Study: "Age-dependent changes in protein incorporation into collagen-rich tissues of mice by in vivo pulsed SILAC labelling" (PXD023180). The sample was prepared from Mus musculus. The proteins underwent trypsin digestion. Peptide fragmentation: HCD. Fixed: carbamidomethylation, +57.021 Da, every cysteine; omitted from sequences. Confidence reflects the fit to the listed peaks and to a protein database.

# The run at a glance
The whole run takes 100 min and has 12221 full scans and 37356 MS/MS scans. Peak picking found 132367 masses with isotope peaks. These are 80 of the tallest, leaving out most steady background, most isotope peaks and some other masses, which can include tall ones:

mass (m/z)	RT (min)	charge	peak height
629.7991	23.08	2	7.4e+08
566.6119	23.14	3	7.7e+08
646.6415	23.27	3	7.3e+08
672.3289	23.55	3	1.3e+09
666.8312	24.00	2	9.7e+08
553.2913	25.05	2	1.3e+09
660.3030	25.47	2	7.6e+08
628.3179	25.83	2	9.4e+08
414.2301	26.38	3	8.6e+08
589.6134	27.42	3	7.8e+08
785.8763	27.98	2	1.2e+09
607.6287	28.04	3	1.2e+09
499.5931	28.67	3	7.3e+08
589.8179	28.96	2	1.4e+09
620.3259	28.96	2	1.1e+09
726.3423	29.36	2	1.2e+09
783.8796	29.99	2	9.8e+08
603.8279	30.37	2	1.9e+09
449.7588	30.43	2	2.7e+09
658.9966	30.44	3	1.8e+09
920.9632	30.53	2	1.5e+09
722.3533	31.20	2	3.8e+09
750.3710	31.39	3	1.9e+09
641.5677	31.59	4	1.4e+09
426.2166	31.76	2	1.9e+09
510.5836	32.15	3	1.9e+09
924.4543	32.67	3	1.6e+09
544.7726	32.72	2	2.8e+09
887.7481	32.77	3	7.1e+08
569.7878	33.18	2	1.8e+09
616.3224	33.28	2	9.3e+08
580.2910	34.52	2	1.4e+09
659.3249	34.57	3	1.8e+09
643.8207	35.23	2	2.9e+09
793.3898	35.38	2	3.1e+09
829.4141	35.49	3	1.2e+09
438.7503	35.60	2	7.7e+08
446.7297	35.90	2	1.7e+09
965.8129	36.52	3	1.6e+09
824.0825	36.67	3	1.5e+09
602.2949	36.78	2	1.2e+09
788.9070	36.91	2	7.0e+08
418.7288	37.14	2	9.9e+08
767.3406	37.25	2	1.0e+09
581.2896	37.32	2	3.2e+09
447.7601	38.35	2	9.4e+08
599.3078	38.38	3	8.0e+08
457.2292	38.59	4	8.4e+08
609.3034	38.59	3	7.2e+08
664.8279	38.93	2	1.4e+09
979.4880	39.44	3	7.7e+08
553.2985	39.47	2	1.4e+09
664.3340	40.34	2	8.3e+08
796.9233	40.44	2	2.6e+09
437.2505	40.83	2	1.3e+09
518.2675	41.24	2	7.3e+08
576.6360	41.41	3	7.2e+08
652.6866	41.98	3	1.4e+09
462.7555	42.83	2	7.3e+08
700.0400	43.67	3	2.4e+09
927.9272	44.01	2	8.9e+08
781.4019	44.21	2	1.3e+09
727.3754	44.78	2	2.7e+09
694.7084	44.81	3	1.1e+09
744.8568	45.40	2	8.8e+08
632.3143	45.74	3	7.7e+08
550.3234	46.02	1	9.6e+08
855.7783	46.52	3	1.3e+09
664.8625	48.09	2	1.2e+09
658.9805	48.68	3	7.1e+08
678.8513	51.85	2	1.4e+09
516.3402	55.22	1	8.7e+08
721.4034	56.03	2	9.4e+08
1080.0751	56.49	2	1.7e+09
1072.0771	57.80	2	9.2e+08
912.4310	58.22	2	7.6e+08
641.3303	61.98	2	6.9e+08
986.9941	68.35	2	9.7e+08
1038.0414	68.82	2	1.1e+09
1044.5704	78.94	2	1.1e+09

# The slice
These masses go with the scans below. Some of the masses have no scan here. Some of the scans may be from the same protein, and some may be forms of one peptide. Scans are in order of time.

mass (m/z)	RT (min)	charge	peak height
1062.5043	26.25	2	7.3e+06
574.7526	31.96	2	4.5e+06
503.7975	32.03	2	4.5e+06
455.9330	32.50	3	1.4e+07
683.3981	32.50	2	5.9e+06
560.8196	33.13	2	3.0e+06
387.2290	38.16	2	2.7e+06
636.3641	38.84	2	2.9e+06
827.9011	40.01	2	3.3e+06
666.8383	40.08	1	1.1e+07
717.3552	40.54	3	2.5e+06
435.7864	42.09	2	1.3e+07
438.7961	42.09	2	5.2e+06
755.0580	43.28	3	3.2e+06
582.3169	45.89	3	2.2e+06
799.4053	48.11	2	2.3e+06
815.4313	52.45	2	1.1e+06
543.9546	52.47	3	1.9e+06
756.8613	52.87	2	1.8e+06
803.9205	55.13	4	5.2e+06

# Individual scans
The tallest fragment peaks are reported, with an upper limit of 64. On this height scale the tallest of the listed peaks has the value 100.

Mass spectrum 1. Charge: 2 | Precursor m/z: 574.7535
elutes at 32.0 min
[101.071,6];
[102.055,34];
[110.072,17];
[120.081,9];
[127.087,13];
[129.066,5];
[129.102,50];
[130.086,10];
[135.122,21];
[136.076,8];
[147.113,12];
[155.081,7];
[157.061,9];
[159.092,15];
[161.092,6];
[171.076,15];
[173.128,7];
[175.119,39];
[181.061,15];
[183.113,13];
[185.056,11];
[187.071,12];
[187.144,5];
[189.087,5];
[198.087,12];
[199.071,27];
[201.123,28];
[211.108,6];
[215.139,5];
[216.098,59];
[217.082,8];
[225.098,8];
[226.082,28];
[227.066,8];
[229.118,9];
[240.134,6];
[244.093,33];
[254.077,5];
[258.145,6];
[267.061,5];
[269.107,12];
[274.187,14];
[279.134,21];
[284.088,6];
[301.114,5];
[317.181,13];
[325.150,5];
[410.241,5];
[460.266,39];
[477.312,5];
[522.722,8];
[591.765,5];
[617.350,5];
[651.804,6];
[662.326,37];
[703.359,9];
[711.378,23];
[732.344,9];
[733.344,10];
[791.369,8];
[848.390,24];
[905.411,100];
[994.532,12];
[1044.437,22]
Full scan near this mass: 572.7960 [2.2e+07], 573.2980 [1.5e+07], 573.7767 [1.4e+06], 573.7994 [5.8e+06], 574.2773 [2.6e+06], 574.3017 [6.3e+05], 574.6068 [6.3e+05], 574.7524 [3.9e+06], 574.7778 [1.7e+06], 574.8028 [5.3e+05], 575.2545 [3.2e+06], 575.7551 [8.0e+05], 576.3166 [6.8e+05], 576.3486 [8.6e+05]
Assignments:
E immonium: 102.06
W immonium: 159.09
y1: 175.12
int. EG: 187.07
int. ES-CO: 189.09
int. ES-H2O: 199.07
a2: 216.10
int. ES: 217.08
b2-H2O: 226.08
b2-NH3: 227.07
b2: 244.09
y2: 274.19
b3-NH3: 284.09
b3: 301.11
y3: 460.27
y5: 662.33
y6: 791.37
y7: 848.39
y8: 905.41
Sequences that fit:
#1 NEGGESDWVR | confident
Protein: Titin (Ttn, A2ASS6)

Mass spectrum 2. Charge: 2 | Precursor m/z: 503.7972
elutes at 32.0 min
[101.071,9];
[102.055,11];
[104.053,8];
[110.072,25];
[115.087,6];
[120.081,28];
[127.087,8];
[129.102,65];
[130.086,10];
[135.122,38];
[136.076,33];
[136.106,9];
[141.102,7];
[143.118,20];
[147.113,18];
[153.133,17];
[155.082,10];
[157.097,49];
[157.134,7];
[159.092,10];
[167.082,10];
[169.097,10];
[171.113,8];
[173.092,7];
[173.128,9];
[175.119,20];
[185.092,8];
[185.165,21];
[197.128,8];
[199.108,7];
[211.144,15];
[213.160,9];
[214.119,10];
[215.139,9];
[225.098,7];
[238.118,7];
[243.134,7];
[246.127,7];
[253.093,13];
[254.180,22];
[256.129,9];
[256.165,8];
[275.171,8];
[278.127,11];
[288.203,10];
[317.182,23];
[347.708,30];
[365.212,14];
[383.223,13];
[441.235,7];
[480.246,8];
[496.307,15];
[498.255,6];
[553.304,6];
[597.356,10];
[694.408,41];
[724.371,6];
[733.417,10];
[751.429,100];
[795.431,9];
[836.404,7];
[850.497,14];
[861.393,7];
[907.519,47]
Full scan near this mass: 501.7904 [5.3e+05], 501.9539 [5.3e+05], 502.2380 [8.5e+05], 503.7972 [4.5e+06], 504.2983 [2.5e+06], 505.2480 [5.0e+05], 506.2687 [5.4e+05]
Assignments:
E immonium: 102.06
int. GP-CO: 127.09
a2: 129.10
y1-H2O: 135.12
y1-NH3: 136.11
y1: 153.13
int. GP: 155.08
b2: 157.10
int. PT-CO: 171.11
int. TI-H2O: 197.13
int. PT: 199.11
int. GVG: 214.12
int. TI: 215.14
int. GPT-H2O: 238.12
int. IE: 243.13
y2: 254.18
int. GPT: 256.13
b3: 256.17
y6^2+: 347.71
y3-H2O: 365.21
y3: 383.22
int. PTIE: 441.24
y4: 496.31
y5: 597.36
y6: 694.41
y7-H2O: 733.42
y7: 751.43
y8: 850.50
y9: 907.52
Sequences that fit:
#1 VGVGPTIETK(+6) | confident
Protein: Titin (Ttn, A2ASS6)

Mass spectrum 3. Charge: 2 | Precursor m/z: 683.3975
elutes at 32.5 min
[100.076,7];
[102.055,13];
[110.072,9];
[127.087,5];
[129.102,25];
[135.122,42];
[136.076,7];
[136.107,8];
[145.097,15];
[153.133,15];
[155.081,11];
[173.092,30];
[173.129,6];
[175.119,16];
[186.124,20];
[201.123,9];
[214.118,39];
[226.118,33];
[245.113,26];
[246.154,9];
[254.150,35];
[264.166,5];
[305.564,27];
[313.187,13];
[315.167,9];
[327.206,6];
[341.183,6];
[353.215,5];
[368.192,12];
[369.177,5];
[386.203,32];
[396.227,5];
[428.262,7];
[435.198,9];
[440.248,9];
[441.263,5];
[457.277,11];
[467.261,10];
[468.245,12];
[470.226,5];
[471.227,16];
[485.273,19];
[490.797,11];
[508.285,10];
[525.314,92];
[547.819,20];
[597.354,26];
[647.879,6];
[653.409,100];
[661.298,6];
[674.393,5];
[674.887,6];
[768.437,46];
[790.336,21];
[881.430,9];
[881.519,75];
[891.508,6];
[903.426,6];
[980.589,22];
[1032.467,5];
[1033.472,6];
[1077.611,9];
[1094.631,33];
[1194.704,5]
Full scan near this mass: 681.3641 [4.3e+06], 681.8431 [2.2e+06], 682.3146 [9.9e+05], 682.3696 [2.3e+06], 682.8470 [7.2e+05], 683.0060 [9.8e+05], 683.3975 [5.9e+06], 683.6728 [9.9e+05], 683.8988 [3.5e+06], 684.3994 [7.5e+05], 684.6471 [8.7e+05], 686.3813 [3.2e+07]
Assignments:
a2: 145.10
b2-H2O: 155.08
b2: 173.09
int. TV-CO: 173.13
y1: 175.12
int. VN-CO: 186.12
int. TV: 201.12
int. VN: 214.12
b3-H2O: 254.15
int. VNV: 313.19
int. TVN: 315.17
y6^2+: 327.21
int. DKP: 341.18
b4-H2O: 368.19
b4-NH3: 369.18
b4: 386.20
y4: 428.26
y8^2+: 441.26
a5: 457.28
b5-H2O: 467.26
b5-NH3: 468.25
b5: 485.27
y9^2+: 490.80
y5-NH3: 508.29
y5: 525.31
y10^2+: 547.82
y11^2+: 597.35
y12^2+: 647.88
y6: 653.41
p-H2O^2+: 674.39
p-NH3^2+: 674.89
y7: 768.44
y8: 881.52
y9: 980.59
y10-NH3: 1077.61
y10: 1094.63
Sequences that fit:
#1 ATVNVLDKPGPVR | confident
Protein: Titin (Ttn, A2ASS6)

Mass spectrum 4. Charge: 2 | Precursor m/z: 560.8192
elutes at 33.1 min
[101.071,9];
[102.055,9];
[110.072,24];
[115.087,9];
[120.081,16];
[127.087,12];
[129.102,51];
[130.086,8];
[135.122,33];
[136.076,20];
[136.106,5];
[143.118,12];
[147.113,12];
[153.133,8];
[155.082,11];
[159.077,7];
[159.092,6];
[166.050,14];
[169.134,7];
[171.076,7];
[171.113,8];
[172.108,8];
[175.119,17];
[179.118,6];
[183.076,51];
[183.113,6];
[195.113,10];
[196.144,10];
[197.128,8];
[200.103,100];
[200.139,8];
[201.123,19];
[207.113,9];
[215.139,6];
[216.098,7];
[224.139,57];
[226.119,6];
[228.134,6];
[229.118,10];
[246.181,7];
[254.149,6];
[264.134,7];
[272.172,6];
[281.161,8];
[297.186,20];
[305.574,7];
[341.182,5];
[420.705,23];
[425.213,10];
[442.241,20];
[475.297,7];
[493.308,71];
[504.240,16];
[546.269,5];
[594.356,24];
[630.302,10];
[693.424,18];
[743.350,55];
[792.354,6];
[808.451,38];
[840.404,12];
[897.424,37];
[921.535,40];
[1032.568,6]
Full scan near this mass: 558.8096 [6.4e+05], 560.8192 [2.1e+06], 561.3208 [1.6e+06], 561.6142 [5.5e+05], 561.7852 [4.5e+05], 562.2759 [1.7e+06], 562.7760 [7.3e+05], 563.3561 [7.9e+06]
Assignments:
Q immonium: 101.07
y1-H2O: 135.12
y1-NH3: 136.11
y1: 153.13
a2: 172.11
b2-NH3: 183.08
b2: 200.10
int. PVG: 254.15
y3: 297.19
int. PVGS: 341.18
y5-H2O: 475.30
y5: 493.31
y6: 594.36
y7: 693.42
y8: 808.45
y9: 921.54
y10-NH3: 1032.57
Sequences that fit:
#1 AQIDVTPVGSK(+6) | confident
Protein: Titin (Ttn, A2ASS6)

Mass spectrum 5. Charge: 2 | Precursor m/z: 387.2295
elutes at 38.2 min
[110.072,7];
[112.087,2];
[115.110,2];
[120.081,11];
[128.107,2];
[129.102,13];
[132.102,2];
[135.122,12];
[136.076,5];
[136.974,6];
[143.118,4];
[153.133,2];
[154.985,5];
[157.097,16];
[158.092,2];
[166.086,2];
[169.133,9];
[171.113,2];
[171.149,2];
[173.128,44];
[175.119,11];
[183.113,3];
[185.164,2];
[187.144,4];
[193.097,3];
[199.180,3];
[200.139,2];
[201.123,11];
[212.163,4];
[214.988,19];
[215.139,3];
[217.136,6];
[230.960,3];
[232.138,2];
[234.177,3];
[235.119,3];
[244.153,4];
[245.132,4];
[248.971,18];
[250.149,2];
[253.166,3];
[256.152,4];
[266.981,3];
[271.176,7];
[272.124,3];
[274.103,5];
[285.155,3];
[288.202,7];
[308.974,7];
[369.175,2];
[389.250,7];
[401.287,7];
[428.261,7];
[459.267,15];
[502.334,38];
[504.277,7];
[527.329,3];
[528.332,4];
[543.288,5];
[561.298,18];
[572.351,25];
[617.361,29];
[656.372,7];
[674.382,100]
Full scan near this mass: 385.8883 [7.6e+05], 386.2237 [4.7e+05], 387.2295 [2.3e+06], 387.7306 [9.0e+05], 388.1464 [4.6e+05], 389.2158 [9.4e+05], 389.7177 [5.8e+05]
Assignments:
R-NH3 immonium: 112.09
a2: 129.10
y1: 132.10
b2: 157.10
y2-NH3: 271.18
b3: 272.12
int. GDT: 274.10
y2: 288.20
y3: 401.29
y4: 502.33
y5: 617.36
y6-H2O: 656.37
y6: 674.38
Sequences that fit:
#1 VGDTLRL | confident
Protein: Titin (Ttn, A2ASS6)

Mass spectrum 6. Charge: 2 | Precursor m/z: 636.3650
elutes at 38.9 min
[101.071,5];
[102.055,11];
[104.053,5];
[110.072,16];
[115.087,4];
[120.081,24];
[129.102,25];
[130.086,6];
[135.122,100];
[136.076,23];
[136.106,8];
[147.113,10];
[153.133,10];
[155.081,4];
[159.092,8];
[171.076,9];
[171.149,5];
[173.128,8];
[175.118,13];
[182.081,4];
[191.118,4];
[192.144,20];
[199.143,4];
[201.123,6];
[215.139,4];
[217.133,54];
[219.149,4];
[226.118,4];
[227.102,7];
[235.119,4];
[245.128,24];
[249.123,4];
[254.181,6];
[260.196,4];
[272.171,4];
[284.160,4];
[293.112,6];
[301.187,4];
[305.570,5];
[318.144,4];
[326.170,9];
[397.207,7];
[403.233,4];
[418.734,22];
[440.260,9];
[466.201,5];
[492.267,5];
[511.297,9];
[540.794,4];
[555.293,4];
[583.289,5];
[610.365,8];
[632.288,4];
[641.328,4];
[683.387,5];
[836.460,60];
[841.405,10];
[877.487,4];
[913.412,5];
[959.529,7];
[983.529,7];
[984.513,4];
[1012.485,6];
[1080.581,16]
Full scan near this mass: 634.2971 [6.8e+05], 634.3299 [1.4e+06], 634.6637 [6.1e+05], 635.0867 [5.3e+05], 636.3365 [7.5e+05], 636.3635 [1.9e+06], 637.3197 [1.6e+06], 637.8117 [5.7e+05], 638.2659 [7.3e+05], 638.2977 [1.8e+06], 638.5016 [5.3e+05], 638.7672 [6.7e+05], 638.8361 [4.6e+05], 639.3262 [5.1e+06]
Assignments:
E immonium: 102.06
F immonium: 120.08
y1-H2O: 135.12
y1-NH3: 136.11
y1: 153.13
W immonium: 159.09
b2-NH3: 175.12
b2: 192.14
y2: 254.18
b3-NH3: 272.17
int. PEV: 326.17
int. PEVA: 397.21
y7^2+: 418.73
y3: 440.26
y8^2+: 492.27
y4: 511.30
y9^2+: 540.79
int. PEVAW: 583.29
y5: 610.37
int. PFPEVA: 641.33
y7: 836.46
y8: 983.53
y9: 1080.58
Sequences that fit:
#1 GK(+6)PFPEVAWTK(+6) | confident
Protein: Titin (Ttn, A2ASS6)

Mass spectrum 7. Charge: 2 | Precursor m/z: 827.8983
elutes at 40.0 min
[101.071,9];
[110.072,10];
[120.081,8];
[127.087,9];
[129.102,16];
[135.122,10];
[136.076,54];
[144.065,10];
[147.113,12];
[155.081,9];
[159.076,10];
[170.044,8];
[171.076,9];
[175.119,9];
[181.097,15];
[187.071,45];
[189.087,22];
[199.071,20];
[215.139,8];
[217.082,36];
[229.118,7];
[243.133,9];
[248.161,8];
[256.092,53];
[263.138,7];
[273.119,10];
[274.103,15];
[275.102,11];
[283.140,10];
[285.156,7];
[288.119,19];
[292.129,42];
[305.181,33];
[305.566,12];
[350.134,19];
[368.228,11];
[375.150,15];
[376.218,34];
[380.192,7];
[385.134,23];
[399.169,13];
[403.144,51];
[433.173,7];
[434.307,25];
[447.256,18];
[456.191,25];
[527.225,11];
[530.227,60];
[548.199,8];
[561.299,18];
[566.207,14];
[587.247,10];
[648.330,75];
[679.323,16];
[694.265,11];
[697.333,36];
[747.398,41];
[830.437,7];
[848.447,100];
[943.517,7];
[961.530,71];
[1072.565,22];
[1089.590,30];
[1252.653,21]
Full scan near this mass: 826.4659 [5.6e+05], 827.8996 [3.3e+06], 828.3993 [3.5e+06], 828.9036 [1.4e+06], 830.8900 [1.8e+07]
Assignments:
Q immonium: 101.07
y1-H2O: 129.10
Y immonium: 136.08
y1: 147.11
int. TG: 159.08
int. GE: 187.07
a2: 189.09
b2-H2O: 199.07
int. LT: 215.14
b2: 217.08
y2: 248.16
b3-H2O: 256.09
int. SNA: 273.12
b3: 274.10
int. TGE: 288.12
int. YQ: 292.13
y3: 305.18
int. GEY: 350.13
a4: 375.15
y4: 376.22
b4-H2O: 385.13
b4: 403.14
y5: 447.26
b5-H2O: 548.20
y6: 561.30
b5: 566.21
y7: 648.33
b6: 694.27
y8: 747.40
y9-H2O: 830.44
y9: 848.45
y10-H2O: 943.52
y10: 961.53
y11-NH3: 1072.57
y11: 1089.59
y12: 1252.65
Sequences that fit:
#1 DTGEYQLTVSNAAGTK | confident
Protein: Titin (Ttn, A2ASS6)

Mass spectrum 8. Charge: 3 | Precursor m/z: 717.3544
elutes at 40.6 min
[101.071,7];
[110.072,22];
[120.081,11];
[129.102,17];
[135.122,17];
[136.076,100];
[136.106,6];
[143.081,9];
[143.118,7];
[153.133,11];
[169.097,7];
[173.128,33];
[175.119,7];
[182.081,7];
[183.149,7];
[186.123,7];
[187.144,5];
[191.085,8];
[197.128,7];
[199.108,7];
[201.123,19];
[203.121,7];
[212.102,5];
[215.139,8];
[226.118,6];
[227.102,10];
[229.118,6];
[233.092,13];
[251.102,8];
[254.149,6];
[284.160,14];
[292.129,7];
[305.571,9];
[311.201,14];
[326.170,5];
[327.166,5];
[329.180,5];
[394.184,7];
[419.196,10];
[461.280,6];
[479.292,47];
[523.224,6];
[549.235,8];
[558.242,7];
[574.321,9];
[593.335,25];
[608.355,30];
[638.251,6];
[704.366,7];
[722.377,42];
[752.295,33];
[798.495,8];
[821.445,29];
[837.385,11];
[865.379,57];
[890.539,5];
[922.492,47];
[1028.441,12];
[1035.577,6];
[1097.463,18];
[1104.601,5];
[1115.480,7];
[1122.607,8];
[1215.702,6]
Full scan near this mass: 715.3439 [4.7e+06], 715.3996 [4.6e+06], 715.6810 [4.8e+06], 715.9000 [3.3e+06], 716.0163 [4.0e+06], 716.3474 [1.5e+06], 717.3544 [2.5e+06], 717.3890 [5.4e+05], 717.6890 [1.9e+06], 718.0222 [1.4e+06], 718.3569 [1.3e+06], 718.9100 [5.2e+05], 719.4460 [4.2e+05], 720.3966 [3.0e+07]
Assignments:
H immonium: 110.07
y1-H2O: 135.12
Y immonium: 136.08
y1-NH3: 136.11
int. AA: 143.08
y1: 153.13
int. PA: 169.10
int. SL-CO: 173.13
int. LT-CO: 187.14
int. LT-H2O: 197.13
int. SL: 201.12
int. NP: 212.10
int. LT: 215.14
int. PAG: 226.12
int. VE: 229.12
int. YS-H2O: 233.09
int. YS: 251.10
y3: 311.20
int. PAGT: 327.17
b4: 394.18
y5-H2O: 461.28
y5: 479.29
b5: 523.22
b11-H2O^2+: 549.24
b11^2+: 558.24
y6: 593.34
b6: 638.25
y7-H2O: 704.37
y7: 722.38
b8: 752.30
y8: 821.45
a9: 837.39
b9: 865.38
y9: 922.49
b10: 1028.44
y10: 1035.58
b11-H2O: 1097.46
y11-H2O: 1104.60
b11: 1115.48
y11: 1122.61
Sequences that fit:
#1 NAAHEDGGIYSLTVENPAGTK(+6) | confident
Protein: Titin (Ttn, A2ASS6)

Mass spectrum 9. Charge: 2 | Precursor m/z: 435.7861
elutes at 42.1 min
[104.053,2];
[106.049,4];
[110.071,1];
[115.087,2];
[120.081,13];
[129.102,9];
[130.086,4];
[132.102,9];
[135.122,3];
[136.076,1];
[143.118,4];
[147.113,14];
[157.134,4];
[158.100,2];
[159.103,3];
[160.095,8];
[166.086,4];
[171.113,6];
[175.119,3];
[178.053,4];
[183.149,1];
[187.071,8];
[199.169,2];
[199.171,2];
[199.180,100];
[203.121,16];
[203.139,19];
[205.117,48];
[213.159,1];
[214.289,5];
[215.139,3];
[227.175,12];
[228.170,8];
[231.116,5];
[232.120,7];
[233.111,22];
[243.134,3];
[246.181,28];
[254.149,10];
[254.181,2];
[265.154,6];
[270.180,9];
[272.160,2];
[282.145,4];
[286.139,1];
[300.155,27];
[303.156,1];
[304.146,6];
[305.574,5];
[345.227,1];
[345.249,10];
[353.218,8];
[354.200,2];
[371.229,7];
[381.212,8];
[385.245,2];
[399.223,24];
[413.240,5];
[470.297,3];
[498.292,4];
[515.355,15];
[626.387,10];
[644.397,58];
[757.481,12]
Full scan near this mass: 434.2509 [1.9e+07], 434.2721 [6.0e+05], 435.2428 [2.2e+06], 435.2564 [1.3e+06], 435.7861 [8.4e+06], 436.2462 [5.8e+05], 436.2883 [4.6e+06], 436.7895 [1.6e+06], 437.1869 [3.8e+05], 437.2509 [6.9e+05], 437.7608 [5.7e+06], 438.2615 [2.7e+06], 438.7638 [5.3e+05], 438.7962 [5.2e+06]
Assignments:
y1-H2O: 129.10
y1-NH3: 130.09
int. GL-CO: 143.12
y1: 147.11
int. GL: 171.11
int. EG: 187.07
a2: 199.18
int. LV: 213.16
int. IE-CO: 215.14
b2: 227.18
y2-H2O: 228.17
int. IE: 243.13
y2: 246.18
int. GLV: 270.18
int. IEG-H2O: 282.15
int. IEG: 300.16
y3: 345.25
a4: 385.25
int. EGLV: 399.22
b4: 413.24
y5: 515.36
y6-H2O: 626.39
y6: 644.40
y7: 757.48
Sequences that fit:
#1 LIEGLVVK | confident
Protein: Titin (Ttn, A2ASS6)

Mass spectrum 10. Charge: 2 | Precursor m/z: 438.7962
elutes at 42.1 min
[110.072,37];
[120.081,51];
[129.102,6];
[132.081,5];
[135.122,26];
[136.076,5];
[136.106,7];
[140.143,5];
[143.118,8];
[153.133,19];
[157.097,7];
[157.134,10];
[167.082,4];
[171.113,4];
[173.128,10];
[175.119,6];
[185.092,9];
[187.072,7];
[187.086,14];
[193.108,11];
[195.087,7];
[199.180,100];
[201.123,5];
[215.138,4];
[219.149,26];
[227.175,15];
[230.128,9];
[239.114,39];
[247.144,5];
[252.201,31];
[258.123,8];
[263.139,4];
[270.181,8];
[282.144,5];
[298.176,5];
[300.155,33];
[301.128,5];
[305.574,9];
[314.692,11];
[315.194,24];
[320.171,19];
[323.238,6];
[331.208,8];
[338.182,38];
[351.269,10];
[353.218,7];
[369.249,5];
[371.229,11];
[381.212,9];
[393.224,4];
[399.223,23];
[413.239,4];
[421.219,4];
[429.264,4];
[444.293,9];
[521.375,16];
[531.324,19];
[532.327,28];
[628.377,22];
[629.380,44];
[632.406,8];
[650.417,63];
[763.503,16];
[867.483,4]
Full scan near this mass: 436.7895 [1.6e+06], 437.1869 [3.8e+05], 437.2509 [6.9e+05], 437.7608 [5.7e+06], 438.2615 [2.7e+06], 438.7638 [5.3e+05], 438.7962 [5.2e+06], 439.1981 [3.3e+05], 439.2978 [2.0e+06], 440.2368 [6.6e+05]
Compared with scan 9, the neutral mass is about 6.02 Da heavier. Shared peaks include that scan's b2 and b4. Shifted by that mass: that scan's y1 to 153.13, y2 to 252.20, y3 to 351.27, y5 to 521.38, y6 to 650.42.
Assignments:
y1-H2O: 135.12
y1-NH3: 136.11
y1: 153.13
a2: 199.18
b2: 227.18
y2: 252.20
int. GLV: 270.18
int. IEG-H2O: 282.14
int. IEG: 300.16
y3: 351.27
int. GLVV: 369.25
int. EGLV: 399.22
b4: 413.24
y5: 521.38
y6-H2O: 632.41
y6: 650.42
y7: 763.50
Sequences that fit:
#1 LIEGLVVK(+6) | confident
Protein: Titin (Ttn, A2ASS6)

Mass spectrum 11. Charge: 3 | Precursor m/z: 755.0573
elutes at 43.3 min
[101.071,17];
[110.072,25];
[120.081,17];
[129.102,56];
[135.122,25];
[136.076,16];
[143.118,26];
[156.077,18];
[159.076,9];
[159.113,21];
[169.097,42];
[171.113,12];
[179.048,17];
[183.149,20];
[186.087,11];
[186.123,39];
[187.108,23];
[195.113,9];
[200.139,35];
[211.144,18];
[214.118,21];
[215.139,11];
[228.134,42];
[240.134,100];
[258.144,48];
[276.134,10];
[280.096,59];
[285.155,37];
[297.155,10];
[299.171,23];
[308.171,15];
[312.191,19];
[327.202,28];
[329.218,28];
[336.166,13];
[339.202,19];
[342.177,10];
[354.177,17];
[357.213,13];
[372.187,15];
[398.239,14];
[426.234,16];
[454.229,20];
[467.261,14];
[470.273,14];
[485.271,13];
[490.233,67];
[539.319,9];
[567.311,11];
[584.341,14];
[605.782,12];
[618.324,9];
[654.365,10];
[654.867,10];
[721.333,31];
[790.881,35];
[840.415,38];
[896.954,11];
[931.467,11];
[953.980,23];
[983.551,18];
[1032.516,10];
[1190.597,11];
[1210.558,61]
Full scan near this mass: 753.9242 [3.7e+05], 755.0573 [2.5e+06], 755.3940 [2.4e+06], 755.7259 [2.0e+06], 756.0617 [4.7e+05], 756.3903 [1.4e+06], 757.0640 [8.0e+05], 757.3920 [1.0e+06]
Assignments:
Q immonium: 101.07
F immonium: 120.08
int. AV-CO: 143.12
int. SA: 159.08
a2: 159.11
b2-H2O: 169.10
int. AV: 171.11
y1: 179.05
int. PI-CO: 183.15
int. GQ: 186.09
int. GK: 186.12
b2: 187.11
int. NI-CO: 200.14
int. PI: 211.14
int. VN: 214.12
int. IT: 215.14
int. NI: 228.13
b3-H2O: 240.13
b3: 258.14
y2: 280.10
int. AVN: 285.16
int. PIT: 312.19
int. VNI: 327.20
a4: 329.22
b4-H2O: 339.20
int. VGQG: 342.18
b4: 357.21
int. SAVN: 372.19
int. AVNI: 398.24
b5-NH3: 454.23
y4: 490.23
b6-NH3: 567.31
b6: 584.34
y10^2+: 605.78
y5: 618.32
int. PSFCTK: 721.33
y14^2+: 790.88
y15^2+: 840.42
y16^2+: 896.95
y17^2+: 953.98
y10: 1210.56
Sequences that fit:
#1 VSAVNIVGQGKPSFCTKPITC | confident
Protein: Titin (Ttn, A2ASS6)

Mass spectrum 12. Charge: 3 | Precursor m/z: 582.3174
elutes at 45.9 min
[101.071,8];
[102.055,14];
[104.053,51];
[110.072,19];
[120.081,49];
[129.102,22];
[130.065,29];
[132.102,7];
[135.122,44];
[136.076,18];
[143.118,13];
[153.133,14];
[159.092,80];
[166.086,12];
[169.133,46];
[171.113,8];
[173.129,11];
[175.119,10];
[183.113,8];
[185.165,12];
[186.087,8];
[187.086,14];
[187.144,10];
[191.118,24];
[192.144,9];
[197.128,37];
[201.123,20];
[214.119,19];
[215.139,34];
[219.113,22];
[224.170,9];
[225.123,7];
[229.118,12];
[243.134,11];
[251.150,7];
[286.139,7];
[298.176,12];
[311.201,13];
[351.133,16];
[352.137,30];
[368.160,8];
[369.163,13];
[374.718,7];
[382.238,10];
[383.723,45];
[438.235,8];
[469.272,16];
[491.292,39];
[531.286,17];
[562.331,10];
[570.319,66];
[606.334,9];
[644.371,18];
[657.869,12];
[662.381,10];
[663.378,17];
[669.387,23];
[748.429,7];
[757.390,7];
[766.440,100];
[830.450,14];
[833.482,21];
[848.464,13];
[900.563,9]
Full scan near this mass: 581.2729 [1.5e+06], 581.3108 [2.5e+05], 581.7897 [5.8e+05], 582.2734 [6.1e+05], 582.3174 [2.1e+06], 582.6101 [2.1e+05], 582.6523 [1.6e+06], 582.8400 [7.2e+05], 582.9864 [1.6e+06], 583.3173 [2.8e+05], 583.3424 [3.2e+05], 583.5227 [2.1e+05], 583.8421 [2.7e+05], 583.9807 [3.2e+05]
Assignments:
a1: 102.06
M immonium: 104.05
y1-H2O: 135.12
int. LG-CO: 143.12
y1: 153.13
W immonium: 159.09
int. PV-CO: 169.13
int. LG: 171.11
int. VT-CO: 173.13
y4-NH3^2+: 183.11
int. GK(+6): 192.14
int. PV: 197.13
int. VT: 201.12
a2: 215.14
y2: 224.17
b2-H2O: 225.12
int. DI: 229.12
b2: 243.13
int. PVT: 298.18
y3: 311.20
y8-H2O^2+: 374.72
y4: 382.24
y8^2+: 383.72
y5: 469.27
b5-H2O: 531.29
y6: 570.32
b6-H2O: 644.37
b6: 662.38
y7: 669.39
y8-H2O: 748.43
y8: 766.44
b7-H2O: 830.45
b7: 848.46
Sequences that fit:
#1 ELGK(+6)DIWMPVTSASAK(+6) | confident
Protein: Titin (Ttn, A2ASS6)

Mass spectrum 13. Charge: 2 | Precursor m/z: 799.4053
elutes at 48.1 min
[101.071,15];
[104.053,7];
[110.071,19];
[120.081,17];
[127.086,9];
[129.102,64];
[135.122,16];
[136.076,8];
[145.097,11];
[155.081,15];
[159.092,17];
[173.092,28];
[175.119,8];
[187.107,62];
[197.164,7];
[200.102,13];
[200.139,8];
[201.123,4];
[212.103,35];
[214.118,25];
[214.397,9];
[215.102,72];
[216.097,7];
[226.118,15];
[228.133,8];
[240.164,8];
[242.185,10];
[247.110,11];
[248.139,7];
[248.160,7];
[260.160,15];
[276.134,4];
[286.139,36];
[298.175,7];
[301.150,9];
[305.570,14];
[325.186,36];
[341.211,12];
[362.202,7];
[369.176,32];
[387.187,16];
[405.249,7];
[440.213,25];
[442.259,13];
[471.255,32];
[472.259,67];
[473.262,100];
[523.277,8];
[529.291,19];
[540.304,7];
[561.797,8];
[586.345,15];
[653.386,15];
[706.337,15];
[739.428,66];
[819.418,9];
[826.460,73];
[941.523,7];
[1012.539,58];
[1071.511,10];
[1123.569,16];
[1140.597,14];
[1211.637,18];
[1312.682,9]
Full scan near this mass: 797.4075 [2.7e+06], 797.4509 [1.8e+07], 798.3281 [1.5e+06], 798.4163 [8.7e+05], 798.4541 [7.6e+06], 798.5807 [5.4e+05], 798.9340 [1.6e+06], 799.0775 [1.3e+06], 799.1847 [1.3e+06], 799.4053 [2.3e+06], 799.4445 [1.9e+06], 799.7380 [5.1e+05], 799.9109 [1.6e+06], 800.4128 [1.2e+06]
Assignments:
Q immonium: 101.07
y1-H2O: 135.12
int. AT-CO: 145.10
int. AT-H2O: 155.08
W immonium: 159.09
int. AT: 173.09
a2: 187.11
int. AQ: 200.10
int. LS: 201.12
b2: 215.10
y2: 240.16
b3: 286.14
int. SPL: 298.18
int. TAQ: 301.15
y3: 341.21
b4-H2O: 369.18
b4: 387.19
b5-H2O: 440.21
y4: 442.26
y5: 529.29
y10-H2O^2+: 561.80
y7: 739.43
y8: 826.46
y9: 1012.54
y10-NH3: 1123.57
y10: 1140.60
y11: 1211.64
y12: 1312.68
Sequences that fit:
#1 DVATAQWSPLSTTSK(+6) | fairly confident
Protein: Titin (Ttn, A2ASS6)

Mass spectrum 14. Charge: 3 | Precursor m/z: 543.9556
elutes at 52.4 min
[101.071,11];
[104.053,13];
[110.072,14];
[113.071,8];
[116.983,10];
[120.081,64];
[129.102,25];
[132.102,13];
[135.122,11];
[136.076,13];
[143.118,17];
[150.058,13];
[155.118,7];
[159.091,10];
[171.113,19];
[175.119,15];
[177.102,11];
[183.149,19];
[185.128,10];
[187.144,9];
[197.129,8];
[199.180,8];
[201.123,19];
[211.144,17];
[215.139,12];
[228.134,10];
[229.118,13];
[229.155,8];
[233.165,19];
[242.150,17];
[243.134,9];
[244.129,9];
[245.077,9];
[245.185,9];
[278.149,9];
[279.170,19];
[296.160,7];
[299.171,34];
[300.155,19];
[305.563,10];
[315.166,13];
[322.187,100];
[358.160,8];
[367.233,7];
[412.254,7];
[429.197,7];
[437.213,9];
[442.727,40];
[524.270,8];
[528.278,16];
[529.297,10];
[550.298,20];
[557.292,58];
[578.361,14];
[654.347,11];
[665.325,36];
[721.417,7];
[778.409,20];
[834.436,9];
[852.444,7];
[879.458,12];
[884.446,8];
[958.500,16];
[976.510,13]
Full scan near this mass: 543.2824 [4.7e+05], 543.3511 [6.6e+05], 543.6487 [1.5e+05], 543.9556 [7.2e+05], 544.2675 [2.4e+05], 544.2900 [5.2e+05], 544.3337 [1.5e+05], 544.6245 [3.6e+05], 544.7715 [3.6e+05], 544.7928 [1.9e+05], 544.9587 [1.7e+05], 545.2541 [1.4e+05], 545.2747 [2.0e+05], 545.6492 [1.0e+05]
Assignments:
F immonium: 120.08
y1: 175.12
int. LA: 185.13
int. TL-CO: 187.14
int. TL-H2O: 197.13
int. LD-CO: 201.12
int. TL: 215.14
int. LD: 229.12
int. EL: 243.13
b2: 244.13
int. DE: 245.08
int. PPT-H2O: 278.15
int. PPT: 296.16
y2: 322.19
int. DEL: 358.16
int. DELA: 429.20
y3: 437.21
int. PPTLD: 524.27
y9-H2O^2+: 528.28
a5: 529.30
y4: 550.30
b5: 557.29
b6: 654.35
y5: 665.33
y6: 778.41
b8-H2O: 834.44
b8: 852.44
y7: 879.46
y8-H2O: 958.50
y8: 976.51
Sequences that fit:
#1 KDELAPPTLDLDFR | confident
Protein: Titin (Ttn, A2ASS6)

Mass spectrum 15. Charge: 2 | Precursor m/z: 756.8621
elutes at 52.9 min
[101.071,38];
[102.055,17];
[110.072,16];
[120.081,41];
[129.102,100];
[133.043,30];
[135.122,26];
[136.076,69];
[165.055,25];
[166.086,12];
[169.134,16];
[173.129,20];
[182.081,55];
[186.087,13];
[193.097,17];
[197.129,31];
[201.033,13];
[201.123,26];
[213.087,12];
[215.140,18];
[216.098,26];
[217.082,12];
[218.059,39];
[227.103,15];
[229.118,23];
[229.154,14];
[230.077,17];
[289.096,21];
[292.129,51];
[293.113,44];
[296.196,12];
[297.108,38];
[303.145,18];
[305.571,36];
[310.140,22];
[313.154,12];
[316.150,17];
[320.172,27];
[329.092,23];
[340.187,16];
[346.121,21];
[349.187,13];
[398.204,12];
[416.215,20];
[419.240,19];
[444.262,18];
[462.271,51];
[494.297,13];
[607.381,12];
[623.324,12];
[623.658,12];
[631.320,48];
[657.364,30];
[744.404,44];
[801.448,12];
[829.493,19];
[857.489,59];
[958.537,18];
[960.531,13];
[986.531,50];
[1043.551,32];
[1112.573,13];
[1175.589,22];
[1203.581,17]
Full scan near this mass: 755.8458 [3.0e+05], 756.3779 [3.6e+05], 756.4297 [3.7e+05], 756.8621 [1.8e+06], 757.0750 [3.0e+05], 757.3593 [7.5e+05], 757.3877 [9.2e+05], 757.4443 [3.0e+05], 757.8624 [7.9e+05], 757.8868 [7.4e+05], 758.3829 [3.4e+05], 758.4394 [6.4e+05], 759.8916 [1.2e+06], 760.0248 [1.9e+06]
Assignments:
Q immonium: 101.07
E immonium: 102.06
C(cam) immonium: 133.04
Y immonium: 136.08
y1: 182.08
y2-H2O: 292.13
y2-NH3: 293.11
b2-NH3: 303.15
y2: 310.14
b2: 320.17
int. GCQ: 346.12
b3: 419.24
b5: 631.32
b6: 744.40
a7: 829.49
b7: 857.49
a8: 958.54
b8: 986.53
b9: 1043.55
a10: 1175.59
b10: 1203.58
Sequences that fit:
#1 YRVPDLLEGCQY | confident
Protein: Titin (Ttn, A2ASS6)

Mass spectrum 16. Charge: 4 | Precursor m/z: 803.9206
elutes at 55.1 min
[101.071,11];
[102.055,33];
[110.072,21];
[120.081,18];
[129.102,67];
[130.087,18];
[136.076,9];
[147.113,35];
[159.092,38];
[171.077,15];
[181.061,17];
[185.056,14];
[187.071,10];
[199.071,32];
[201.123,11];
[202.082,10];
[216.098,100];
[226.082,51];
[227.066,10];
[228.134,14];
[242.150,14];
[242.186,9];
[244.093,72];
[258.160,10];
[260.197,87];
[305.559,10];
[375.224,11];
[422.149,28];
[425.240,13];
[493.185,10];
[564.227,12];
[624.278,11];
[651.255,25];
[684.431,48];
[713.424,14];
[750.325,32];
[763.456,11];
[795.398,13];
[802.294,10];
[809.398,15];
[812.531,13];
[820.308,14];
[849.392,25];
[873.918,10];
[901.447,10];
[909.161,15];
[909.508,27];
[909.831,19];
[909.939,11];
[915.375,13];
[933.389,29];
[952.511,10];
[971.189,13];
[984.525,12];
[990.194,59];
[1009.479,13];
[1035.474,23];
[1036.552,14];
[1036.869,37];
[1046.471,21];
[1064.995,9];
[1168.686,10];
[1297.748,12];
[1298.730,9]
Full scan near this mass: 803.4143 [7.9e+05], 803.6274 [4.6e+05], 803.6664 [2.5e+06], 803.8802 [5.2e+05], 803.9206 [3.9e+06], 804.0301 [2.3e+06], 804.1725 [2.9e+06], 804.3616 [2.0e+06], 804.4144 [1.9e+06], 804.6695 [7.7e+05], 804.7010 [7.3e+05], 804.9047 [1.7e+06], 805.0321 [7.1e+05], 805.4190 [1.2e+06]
Assignments:
Q immonium: 101.07
E immonium: 102.06
y1-H2O: 129.10
y1-NH3: 130.09
y1: 147.11
W immonium: 159.09
int. EG: 187.07
a2: 216.10
b2-H2O: 226.08
b2-NH3: 227.07
int. LQ: 242.15
y2-H2O: 242.19
b2: 244.09
y2: 260.20
y3: 375.22
int. PVLD: 425.24
y6: 684.43
y12^2+: 713.42
y7: 812.53
y23^3+: 909.16
y25^3+: 971.19
y26^3+: 990.19
y10: 1168.69
y11: 1297.75
Sequences that fit:
#1 NEGGESDWVRTEEVVVKEDLQKPVLDLK via the M+1 peak | fairly confident
Protein: Titin (Ttn, A2ASS6)

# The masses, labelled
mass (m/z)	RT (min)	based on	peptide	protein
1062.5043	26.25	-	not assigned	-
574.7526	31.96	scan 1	NEGGESDWVR	Ttn
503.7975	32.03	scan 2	VGVGPTIETK(+6)	Ttn
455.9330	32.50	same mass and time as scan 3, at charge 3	ATVNVLDKPGPVR	Ttn
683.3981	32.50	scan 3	ATVNVLDKPGPVR	Ttn
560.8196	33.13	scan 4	AQIDVTPVGSK(+6)	Ttn
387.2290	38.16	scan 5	VGDTLRL	Ttn
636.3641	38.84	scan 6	GK(+6)PFPEVAWTK(+6)	Ttn
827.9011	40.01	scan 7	DTGEYQLTVSNAAGTK	Ttn
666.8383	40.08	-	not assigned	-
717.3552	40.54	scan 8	NAAHEDGGIYSLTVENPAGTK(+6)	Ttn
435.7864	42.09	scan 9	LIEGLVVK	Ttn
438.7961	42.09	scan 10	LIEGLVVK(+6)	Ttn
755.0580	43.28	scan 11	VSAVNIVGQGKPSFCTKPITC	Ttn
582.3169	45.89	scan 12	ELGK(+6)DIWMPVTSASAK(+6)	Ttn
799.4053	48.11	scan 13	DVATAQWSPLSTTSK(+6)	Ttn
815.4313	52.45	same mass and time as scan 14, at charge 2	KDELAPPTLDLDFR	Ttn
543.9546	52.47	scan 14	KDELAPPTLDLDFR	Ttn
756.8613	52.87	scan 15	YRVPDLLEGCQY	Ttn
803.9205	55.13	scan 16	NEGGESDWVRTEEVVVKEDLQKPVLDLK via the M+1 peak	Ttn

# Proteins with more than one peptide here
- Scans 1, 2, 3, 4, 5, 6, 7, 8, 9, 10, 11, 12, 13, 14, 15 and 16: 15 peptides of Titin (Ttn, A2ASS6). These scans cover residues 18580-18614, 18742-18757, 18860-18871, 19021-19027, 19052-19062, 19067-19087, 19139-19153, 19305-19312, 19366-19381, 19869-19878, 19968-19995, 20016-20026 and 20078-20090 of its 35213 residues.